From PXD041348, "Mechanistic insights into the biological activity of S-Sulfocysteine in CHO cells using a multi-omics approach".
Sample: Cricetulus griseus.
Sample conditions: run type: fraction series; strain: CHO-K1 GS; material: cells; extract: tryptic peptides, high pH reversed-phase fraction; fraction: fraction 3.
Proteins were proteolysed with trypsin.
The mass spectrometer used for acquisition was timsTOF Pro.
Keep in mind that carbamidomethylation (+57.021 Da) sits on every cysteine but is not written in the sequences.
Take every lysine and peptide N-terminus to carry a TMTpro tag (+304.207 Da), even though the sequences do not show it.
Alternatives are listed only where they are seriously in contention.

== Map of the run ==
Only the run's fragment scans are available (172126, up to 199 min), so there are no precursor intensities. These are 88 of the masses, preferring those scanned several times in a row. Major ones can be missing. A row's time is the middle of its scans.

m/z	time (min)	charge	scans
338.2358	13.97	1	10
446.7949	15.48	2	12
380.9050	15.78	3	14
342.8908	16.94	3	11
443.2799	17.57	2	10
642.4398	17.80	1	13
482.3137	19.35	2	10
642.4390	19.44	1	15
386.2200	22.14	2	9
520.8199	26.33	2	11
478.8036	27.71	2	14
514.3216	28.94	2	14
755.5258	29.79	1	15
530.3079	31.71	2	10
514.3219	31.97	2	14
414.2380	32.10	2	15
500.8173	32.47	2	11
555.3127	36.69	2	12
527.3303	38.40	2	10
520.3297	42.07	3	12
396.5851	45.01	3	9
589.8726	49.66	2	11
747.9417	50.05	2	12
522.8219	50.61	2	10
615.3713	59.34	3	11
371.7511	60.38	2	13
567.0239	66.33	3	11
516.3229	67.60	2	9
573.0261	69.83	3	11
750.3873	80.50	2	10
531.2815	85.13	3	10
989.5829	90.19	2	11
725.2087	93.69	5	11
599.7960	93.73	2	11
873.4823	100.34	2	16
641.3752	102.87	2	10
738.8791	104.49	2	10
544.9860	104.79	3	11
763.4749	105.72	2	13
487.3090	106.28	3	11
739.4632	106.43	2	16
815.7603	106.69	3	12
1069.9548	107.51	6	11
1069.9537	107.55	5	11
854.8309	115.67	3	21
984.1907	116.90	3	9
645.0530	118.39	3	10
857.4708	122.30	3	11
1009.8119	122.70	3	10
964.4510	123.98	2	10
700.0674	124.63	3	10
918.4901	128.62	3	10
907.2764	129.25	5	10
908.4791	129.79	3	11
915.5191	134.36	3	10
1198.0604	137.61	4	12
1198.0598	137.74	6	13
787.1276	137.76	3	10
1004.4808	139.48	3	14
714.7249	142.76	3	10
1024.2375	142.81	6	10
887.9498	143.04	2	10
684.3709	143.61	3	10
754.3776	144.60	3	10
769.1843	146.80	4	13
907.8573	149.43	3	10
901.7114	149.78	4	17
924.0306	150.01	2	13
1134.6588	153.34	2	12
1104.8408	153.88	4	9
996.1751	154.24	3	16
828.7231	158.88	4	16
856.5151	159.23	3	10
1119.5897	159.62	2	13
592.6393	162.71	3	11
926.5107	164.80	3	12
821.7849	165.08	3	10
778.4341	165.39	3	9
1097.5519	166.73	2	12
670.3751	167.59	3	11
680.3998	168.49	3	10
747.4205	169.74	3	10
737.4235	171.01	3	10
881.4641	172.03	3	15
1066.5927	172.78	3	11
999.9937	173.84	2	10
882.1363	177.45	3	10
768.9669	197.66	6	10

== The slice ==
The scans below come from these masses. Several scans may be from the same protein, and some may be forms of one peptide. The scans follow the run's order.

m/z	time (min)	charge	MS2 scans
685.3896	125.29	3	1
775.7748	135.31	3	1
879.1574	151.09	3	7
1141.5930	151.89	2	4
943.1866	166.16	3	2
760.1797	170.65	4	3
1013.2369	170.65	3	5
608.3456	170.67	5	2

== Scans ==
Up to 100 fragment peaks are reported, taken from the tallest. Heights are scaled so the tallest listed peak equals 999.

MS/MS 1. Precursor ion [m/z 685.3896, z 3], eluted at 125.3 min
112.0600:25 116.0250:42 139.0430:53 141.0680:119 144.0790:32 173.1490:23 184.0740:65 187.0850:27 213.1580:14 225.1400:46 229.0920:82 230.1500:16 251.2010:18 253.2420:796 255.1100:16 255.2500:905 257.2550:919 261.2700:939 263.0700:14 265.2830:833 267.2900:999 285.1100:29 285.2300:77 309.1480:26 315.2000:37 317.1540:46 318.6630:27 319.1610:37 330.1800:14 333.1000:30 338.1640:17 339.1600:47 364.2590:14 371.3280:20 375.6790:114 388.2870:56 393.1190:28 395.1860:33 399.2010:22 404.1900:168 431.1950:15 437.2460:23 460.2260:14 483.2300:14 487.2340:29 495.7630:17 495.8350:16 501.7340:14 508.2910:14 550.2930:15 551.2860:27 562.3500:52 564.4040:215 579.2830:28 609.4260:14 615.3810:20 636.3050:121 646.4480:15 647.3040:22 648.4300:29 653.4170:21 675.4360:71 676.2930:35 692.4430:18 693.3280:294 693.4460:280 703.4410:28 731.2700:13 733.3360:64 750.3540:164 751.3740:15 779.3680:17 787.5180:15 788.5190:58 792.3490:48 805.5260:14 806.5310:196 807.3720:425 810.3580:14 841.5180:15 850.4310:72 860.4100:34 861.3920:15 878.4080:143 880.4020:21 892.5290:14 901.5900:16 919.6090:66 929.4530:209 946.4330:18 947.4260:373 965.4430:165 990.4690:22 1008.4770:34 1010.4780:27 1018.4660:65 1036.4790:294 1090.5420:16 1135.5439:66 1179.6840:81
Peak annotations:
229.0920: int. NGG
437.2460: a1
551.2860: a2
564.4040: y2
579.2830: b2
636.3050: b3
675.4360: y3-H2O
676.2930: b4-NH3
693.3280: b4
693.4460: y3
750.3540: b5
788.5190: y4-H2O
806.5310: y4
807.3720: b6
860.4100: b7-H2O
861.3920: b7-NH3
878.4080: b7
901.5900: y5-H2O
919.6090: y5
947.4260: b8-H2O
965.4430: b8
1008.4770: a9
1018.4660: b9-H2O
1036.4790: b9
1135.5439: b10
First choice: CNGGGGASAVLIEKL
Posterior probability: 99%
Protein: Acetyl-CoA acetyltransferase, mitochondrial (Acat1, G3I0C8)

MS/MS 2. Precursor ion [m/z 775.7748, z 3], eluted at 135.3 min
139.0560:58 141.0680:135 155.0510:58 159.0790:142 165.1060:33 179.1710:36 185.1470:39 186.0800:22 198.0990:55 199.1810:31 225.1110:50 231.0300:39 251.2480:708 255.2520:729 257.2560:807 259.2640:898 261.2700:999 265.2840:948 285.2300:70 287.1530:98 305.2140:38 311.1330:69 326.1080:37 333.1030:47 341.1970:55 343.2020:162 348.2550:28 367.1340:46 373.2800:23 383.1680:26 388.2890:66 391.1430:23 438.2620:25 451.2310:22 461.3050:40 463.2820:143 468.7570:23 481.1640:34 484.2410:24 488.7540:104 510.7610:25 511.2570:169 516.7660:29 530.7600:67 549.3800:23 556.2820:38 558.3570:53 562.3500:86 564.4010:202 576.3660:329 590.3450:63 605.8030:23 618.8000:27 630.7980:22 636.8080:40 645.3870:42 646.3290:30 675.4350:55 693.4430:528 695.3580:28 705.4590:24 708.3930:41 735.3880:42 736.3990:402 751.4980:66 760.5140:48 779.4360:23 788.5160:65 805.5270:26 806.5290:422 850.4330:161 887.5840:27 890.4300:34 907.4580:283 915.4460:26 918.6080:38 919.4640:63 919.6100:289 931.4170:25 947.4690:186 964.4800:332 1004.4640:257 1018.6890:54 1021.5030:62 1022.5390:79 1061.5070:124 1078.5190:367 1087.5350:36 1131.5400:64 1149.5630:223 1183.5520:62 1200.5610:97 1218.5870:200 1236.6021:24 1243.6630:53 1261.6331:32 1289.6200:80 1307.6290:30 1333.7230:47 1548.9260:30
Relative to scan 1, the neutral mass is about 271.16 Da heavier. Shared peaks include scan 1's y2, y3, y4 and y5. Moved by the same mass: scan 1's b2 to 850.4330 (b5 here), b3 to 907.4580 (b6 here), b4 to 964.4800 (b7 here), b5 to 1021.5030 (b8 here), b6 to 1078.5190 (b9 here).
Peak annotations:
305.2140: tag ion
348.2550: a1
463.2820: b2
558.3570: b3-H2O
564.4010: y2
576.3660: b3
675.4350: y3-H2O
693.4430: y3
736.3990: b4
788.5160: y4-H2O
806.5290: y4
850.4330: b5
890.4300: b6-NH3
907.4580: b6
919.6100: y5
964.4800: b7
1004.4640: b8-NH3
1018.6890: y6
1021.5030: b8
1061.5070: b9-NH3
1078.5190: b9
1131.5400: b10-H2O
1149.5630: b10
1218.5870: b11-H2O
1236.6021: b11
1289.6200: b12-H2O
1307.6290: b12
First choice: ASICNGGGGASAVLIEKL
Posterior probability: 99%
Protein: Acetyl-CoA acetyltransferase, mitochondrial (Acat1, G3I0C8)

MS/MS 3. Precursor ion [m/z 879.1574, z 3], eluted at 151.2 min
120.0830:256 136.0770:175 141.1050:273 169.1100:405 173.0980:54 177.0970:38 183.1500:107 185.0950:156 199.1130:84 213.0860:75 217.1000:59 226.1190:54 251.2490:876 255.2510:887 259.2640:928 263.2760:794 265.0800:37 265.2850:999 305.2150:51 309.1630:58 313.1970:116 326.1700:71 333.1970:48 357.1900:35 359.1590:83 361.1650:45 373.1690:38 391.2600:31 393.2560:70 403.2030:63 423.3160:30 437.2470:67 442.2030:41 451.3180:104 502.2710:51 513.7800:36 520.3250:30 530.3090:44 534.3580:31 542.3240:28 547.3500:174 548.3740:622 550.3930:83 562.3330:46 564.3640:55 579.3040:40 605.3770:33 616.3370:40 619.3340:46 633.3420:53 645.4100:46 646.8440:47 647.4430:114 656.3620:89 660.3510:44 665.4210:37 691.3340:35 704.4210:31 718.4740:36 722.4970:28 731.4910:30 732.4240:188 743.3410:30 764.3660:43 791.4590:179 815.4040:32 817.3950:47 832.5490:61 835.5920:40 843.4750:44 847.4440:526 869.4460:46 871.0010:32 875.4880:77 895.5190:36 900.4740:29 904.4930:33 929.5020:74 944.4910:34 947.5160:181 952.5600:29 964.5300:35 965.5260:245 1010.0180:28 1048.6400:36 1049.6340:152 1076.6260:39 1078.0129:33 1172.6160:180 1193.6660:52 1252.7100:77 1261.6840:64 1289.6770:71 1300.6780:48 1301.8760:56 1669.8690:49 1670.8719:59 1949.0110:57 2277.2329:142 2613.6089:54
Peak annotations:
120.0830: immonium F
136.0770: immonium Y
305.2150: tag ion
451.3180: y1
548.3740: y2
633.3420: b4
647.4430: y3
704.4210: a5
718.4740: y4
732.4240: b5
847.4440: b6
944.4910: b7
952.5600: y6
1049.6340: y7
1172.6160: b9
First choice: ADAAVDPIDFPVAPAYAVPK
Posterior probability: 99%
Protein: Acetyl-CoA acetyltransferase, mitochondrial (Acat1, G3I0C8)

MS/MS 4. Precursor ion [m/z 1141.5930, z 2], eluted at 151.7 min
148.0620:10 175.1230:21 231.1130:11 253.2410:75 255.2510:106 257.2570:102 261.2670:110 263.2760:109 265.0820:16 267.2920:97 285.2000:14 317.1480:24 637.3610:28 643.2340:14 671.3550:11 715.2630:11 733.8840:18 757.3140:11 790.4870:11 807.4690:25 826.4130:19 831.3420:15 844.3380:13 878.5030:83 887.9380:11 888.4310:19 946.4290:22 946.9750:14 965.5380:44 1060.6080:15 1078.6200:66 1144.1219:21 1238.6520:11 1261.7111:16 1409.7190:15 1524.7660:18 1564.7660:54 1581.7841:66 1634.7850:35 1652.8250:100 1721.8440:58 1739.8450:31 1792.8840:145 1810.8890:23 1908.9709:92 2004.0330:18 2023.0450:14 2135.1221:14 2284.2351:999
Peak annotations:
148.0620: y1
637.3610: b3
807.4690: b5
878.5030: b6
965.5380: b7
1060.6080: b8-H2O
1078.6200: b8
1238.6520: b9
1409.7190: b11
1634.7850: b15-NH3
1721.8440: b16-NH3
1792.8840: y19
1908.9709: b18
2004.0330: b19-H2O
2135.1221: b20
First choice: GQFGLASICNGGGGASAVLIE
Posterior probability: 99%
Protein: Acetyl-CoA acetyltransferase, mitochondrial (Acat1, G3I0C8)

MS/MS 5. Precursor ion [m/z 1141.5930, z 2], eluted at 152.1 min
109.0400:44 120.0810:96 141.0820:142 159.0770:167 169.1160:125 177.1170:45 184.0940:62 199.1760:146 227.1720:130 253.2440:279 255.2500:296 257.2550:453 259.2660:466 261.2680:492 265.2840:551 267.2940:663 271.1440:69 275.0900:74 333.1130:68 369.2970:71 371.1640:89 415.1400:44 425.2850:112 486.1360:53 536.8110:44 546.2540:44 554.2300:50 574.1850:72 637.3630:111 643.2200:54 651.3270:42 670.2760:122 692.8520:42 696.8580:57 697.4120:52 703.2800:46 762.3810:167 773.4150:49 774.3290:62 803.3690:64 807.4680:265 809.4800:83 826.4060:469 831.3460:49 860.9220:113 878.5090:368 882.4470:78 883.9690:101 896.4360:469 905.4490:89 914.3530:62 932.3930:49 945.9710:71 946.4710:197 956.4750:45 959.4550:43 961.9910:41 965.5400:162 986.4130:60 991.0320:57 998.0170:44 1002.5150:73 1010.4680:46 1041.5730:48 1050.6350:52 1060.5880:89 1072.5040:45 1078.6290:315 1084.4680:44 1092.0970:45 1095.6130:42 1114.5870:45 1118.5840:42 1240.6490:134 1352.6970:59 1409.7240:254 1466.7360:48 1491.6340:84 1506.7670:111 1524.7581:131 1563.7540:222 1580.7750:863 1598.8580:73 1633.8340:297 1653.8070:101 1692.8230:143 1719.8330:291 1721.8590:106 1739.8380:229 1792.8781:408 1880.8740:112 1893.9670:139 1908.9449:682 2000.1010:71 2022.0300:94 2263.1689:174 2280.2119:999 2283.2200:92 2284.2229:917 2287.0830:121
Same precursor as scan 4 and at about the same time. The peaks in common include that scan's b3, b5, b6, b7, b8, b11, b18 and y19.
Peak annotations:
120.0810: immonium F
637.3630: b3
807.4680: b5
878.5090: b6
965.5400: b7
1078.6290: b8
1352.6970: b10
1409.7240: b11
1466.7360: b12
1563.7540: b14-NH3
1580.7750: b14
1633.8340: b15-H2O
1792.8781: y19
1908.9449: b18
2022.0300: b19
First choice: GQFGLASICNGGGGASAVLIE
Posterior probability: 99%
Protein: Acetyl-CoA acetyltransferase, mitochondrial (Acat1, G3I0C8)

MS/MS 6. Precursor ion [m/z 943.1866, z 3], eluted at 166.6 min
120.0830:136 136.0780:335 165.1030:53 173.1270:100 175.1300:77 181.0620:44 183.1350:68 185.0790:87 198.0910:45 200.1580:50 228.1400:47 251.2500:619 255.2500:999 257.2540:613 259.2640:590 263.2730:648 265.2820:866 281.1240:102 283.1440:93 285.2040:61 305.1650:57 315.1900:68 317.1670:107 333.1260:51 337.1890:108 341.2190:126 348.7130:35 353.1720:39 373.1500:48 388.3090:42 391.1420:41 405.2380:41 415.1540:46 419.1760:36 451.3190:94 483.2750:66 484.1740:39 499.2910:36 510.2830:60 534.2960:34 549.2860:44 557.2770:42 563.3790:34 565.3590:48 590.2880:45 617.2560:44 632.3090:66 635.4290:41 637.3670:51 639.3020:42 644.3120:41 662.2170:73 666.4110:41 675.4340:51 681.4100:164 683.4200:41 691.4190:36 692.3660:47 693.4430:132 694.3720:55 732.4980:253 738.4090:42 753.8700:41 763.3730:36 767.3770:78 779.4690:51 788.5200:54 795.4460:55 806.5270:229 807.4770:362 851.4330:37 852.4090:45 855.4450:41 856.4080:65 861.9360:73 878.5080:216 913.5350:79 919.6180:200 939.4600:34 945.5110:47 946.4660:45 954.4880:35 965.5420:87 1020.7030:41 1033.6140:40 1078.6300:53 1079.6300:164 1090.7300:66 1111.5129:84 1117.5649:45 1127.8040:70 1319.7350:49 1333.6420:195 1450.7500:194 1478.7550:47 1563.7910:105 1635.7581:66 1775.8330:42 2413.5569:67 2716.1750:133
Against scan 2, the neutral mass is about 502.24 Da heavier. The peaks in common include that scan's y3, y4 and y5.
Peak annotations:
120.0830: immonium F
637.3670: b3
675.4340: y3-H2O
681.4100: y11^2
693.4430: y3
694.3720: b4
788.5200: y4-H2O
806.5270: y4
807.4770: b5
878.5080: b6
919.6180: y5
965.5420: b7
1078.6300: b8
First choice: GQFGLASICNGGGGASAVLIEKL
Posterior probability: 90%
Protein: Acetyl-CoA acetyltransferase, mitochondrial (Acat1, G3I0C8)

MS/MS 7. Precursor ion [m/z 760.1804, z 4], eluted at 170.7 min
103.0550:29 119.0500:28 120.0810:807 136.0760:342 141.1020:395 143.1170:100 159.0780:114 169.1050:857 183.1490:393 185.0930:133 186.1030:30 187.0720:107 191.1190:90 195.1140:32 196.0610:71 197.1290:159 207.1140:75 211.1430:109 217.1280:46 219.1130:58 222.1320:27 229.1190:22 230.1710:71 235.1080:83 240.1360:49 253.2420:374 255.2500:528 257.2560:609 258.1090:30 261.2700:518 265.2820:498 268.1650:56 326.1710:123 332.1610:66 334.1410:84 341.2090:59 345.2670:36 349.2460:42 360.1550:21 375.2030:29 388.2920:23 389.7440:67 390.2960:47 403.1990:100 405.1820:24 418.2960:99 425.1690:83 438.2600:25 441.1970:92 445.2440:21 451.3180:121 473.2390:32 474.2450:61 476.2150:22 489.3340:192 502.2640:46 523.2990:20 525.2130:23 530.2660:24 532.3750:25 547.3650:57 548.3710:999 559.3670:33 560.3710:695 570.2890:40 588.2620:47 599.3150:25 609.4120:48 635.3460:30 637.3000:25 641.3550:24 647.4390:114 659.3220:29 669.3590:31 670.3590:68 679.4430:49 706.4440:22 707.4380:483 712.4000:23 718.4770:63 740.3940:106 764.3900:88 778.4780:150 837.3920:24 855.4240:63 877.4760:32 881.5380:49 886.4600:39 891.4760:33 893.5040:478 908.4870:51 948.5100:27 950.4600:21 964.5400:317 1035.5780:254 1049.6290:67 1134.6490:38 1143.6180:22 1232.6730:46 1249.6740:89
Relative to scan 3, the neutral mass is about 402.24 Da heavier. Recurring here: that scan's y1, y2, y3, y4 and y7. Shifted by that mass: scan 3's b4 to 1035.5780 (b8 here), b5 to 1134.6490 (b9 here), b6 to 1249.6740 (b10 here).
Peak annotations:
120.0810: immonium F
136.0760: immonium Y
183.1490: int. PI-CO
187.0720: int. AD
191.1190: int. AF-CO
197.1290: int. PV
207.1140: int. AY-CO
211.1430: int. PI
219.1130: int. AF
229.1190: int. ID
235.1080: int. AY
240.1360: int. APA
258.1090: int. ADA
268.1650: int. PVA
326.1710: int. DPI
332.1610: int. PAY
334.1410: int. FAD
360.1550: int. DFP
403.1990: int. APAY
418.2960: b1
441.1970: int. DPID
451.3180: y1
473.2390: int. PIDF
489.3340: b2
502.2640: int. PAYAV
532.3750: a3
548.3710: y2
560.3710: b3
570.2890: int. PIDFP
599.3150: int. PVAPAY
647.4390: y3
669.3590: int. PIDFPV
679.4430: a4
707.4380: b4
718.4770: y4
778.4780: b5
881.5380: y5
893.5040: b6
964.5400: b7
1035.5780: b8
1049.6290: y7
1134.6490: b9
1249.6740: b10
First choice: IAAFADAAVDPIDFPVAPAYAVPK
Posterior probability: 99%
Protein: Acetyl-CoA acetyltransferase, mitochondrial (Acat1, G3I0C8)
Probable co-eluting peptide: QMAEIAVNAVLTVADM(+15.99)ER, 3+, precursor 761.07. Ions: b3 635.3460, b4 764.3900, b5 877.4760, b6 948.5100, y8 950.4600

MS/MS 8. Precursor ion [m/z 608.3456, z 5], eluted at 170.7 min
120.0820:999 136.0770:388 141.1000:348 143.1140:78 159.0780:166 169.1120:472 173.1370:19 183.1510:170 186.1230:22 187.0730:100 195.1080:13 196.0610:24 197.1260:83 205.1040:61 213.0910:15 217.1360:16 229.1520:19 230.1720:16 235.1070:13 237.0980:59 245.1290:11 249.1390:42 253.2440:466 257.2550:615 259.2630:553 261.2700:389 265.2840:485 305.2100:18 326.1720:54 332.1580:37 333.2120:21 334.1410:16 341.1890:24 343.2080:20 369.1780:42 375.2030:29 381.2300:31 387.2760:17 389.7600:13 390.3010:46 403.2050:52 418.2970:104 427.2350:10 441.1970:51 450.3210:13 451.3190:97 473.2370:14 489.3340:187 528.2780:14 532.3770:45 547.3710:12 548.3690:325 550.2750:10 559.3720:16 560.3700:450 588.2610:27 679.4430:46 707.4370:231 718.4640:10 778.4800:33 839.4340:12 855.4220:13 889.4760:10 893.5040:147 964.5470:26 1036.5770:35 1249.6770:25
Same neutral mass as scan 7, in a different charge state and at about the same time. The peaks in common include that scan's b4, b5, b6, b7, b10, y1, y2 and y4.
Peak annotations:
120.0820: immonium F
136.0770: immonium Y
326.1720: int. DPI
332.1580: int. PAY
334.1410: int. FAD
390.3010: a1
418.2970: b1
441.1970: int. DPID
451.3190: y1
473.2370: int. PIDF
489.3340: b2
532.3770: a3
548.3690: y2
560.3700: b3
679.4430: a4
707.4370: b4
718.4640: y4
778.4800: b5
893.5040: b6
964.5470: b7
1249.6770: b10
First choice: IAAFADAAVDPIDFPVAPAYAVPK
Posterior probability: 90%
Protein: Acetyl-CoA acetyltransferase, mitochondrial (Acat1, G3I0C8)

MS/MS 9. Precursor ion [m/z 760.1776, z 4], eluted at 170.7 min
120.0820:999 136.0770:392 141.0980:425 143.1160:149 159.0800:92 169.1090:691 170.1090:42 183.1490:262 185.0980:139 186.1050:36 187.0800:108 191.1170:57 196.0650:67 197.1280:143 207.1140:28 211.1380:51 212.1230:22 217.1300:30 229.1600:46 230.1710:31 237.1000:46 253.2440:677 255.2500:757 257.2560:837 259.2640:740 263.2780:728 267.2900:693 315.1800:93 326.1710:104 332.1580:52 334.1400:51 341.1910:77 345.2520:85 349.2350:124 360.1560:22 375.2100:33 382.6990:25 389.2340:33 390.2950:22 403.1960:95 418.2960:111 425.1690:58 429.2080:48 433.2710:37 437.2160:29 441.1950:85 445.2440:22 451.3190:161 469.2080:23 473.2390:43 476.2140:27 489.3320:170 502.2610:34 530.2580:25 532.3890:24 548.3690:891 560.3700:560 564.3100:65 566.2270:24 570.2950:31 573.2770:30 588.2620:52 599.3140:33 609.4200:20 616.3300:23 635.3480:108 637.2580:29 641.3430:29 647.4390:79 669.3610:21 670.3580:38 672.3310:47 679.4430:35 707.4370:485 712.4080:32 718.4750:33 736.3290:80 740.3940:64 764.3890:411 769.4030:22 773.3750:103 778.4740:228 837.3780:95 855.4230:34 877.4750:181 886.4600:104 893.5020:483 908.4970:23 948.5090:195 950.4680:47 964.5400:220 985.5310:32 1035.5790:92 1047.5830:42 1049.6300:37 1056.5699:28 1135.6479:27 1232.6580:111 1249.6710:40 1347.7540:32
Same neutral mass as scan 8, at another charge and at about the same time. Shared peaks include that scan's b4, b5, b6, b7, b10, y1, y2 and y4.
Peak annotations:
120.0820: immonium F
136.0770: immonium Y
326.1710: int. DPI
332.1580: int. PAY
334.1400: int. FAD
360.1560: int. DFP
403.1960: int. APAY
418.2960: b1
441.1950: int. DPID
451.3190: y1
473.2390: int. PIDF
489.3320: b2
502.2610: int. PAYAV
548.3690: y2
560.3700: b3
599.3140: int. PVAPAY
647.4390: y3
669.3610: int. PIDFPV
679.4430: a4
707.4370: b4
718.4750: y4
778.4740: b5
893.5020: b6
964.5400: b7
1035.5790: b8
1049.6300: y7
1249.6710: b10
First choice: IAAFADAAVDPIDFPVAPAYAVPK
Posterior probability: 99%
Protein: Acetyl-CoA acetyltransferase, mitochondrial (Acat1, G3I0C8)
Probable co-eluting peptide: QMAEIAVNAVLTVADM(+15.99)ER, 3+, precursor 761.07. Ions: b2 564.3100, b3 635.3480, y5 637.2580, y6 736.3290, b4 764.3890, y7 837.3780, b5 877.4750, b6 948.5090, b7 1047.5830, b9 1232.6580

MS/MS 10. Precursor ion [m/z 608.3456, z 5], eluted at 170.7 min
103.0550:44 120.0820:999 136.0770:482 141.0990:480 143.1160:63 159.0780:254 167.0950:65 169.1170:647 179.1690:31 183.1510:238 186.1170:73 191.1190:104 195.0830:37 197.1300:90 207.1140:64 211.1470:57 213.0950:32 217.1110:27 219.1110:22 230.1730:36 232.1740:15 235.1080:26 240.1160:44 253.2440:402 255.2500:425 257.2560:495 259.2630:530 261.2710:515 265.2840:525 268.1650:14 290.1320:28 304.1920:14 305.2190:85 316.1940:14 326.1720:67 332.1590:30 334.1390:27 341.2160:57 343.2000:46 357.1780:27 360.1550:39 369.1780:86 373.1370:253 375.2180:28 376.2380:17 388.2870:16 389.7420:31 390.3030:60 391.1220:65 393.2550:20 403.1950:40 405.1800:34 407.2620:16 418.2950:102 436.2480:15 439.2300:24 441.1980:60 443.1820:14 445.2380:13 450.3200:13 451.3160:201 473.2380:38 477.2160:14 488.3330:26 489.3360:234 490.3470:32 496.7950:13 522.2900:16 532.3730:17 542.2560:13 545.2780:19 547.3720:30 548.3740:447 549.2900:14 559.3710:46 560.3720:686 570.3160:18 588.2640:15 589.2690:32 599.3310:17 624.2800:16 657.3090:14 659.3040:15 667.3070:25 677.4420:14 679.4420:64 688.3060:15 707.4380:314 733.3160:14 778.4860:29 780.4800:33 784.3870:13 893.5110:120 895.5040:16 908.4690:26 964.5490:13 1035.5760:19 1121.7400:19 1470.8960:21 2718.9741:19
The same precursor as scan 8 and at about the same time. The peaks in common include scan 8's b2, b3, b4, b5, b6, b7, y1 and y2.
Peak annotations:
120.0820: immonium F
136.0770: immonium Y
268.1650: int. PVA
326.1720: int. DPI
332.1590: int. PAY
334.1390: int. FAD
357.1780: int. DAAV
360.1550: int. DFP
390.3030: a1
403.1950: int. APAY
405.1800: int. AFAD
418.2950: b1
441.1980: int. DPID
451.3160: y1
473.2380: int. PIDF
489.3360: b2
532.3730: a3
548.3740: y2
560.3720: b3
679.4420: a4
707.4380: b4
778.4860: b5
893.5110: b6
964.5490: b7
1035.5760: b8
First choice: IAAFADAAVDPIDFPVAPAYAVPK
Posterior probability: 90%
Protein: Acetyl-CoA acetyltransferase, mitochondrial (Acat1, G3I0C8)

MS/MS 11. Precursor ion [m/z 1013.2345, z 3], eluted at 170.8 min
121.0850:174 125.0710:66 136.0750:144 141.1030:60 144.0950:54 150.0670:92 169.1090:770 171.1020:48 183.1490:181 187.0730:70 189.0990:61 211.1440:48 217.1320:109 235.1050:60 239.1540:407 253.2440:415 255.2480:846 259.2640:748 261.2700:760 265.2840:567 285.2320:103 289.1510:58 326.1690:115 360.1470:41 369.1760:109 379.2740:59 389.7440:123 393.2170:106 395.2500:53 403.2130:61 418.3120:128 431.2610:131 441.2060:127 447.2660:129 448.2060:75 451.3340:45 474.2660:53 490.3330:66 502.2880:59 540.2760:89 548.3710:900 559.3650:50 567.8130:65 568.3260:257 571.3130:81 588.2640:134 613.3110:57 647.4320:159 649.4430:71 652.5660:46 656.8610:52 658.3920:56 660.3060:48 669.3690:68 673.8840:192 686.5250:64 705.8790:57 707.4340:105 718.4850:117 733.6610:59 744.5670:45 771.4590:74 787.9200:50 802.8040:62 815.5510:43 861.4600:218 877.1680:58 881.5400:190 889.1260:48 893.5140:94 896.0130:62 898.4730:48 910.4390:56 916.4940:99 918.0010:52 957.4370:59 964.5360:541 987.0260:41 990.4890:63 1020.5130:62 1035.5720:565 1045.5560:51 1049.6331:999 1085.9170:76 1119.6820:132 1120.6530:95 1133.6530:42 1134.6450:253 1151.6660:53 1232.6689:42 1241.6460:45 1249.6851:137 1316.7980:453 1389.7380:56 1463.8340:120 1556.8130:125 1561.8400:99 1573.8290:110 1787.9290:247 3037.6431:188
The same neutral mass as scan 9, in a different charge state and at about the same time. Recurring here: scan 9's b6, b7, b8, b10, y2, y3, y4 and y7.
Peak annotations:
136.0750: immonium Y
326.1690: int. DPI
548.3710: y2
647.4320: y3
707.4340: b4
718.4850: y4
881.5400: y5
893.5140: b6
964.5360: b7
1035.5720: b8
1049.6331: y7
1120.6530: y8
1134.6450: b9
1249.6851: b10
1316.7980: y10
1463.8340: y11
1556.8130: b13-H2O
1561.8400: y12-NH3
First choice: IAAFADAAVDPIDFPVAPAYAVPK
Posterior probability: 99%
Protein: Acetyl-CoA acetyltransferase, mitochondrial (Acat1, G3I0C8)

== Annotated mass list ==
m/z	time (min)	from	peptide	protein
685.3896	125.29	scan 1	CNGGGGASAVLIEKL	Acat1
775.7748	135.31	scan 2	ASICNGGGGASAVLIEKL	Acat1
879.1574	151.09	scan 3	ADAAVDPIDFPVAPAYAVPK	Acat1
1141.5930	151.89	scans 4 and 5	GQFGLASICNGGGGASAVLIE	Acat1
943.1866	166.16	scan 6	GQFGLASICNGGGGASAVLIEKL	Acat1
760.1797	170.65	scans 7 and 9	IAAFADAAVDPIDFPVAPAYAVPK	Acat1
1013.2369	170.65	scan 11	IAAFADAAVDPIDFPVAPAYAVPK	Acat1
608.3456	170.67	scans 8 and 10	IAAFADAAVDPIDFPVAPAYAVPK	Acat1

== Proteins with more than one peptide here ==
- Scans 1, 2, 3, 4, 5, 6, 7, 8, 9, 10 and 11: 6 peptides of Acetyl-CoA acetyltransferase, mitochondrial (Acat1, G3I0C8). These scans cover residues 309-332 and 402-424 of its 424 residues.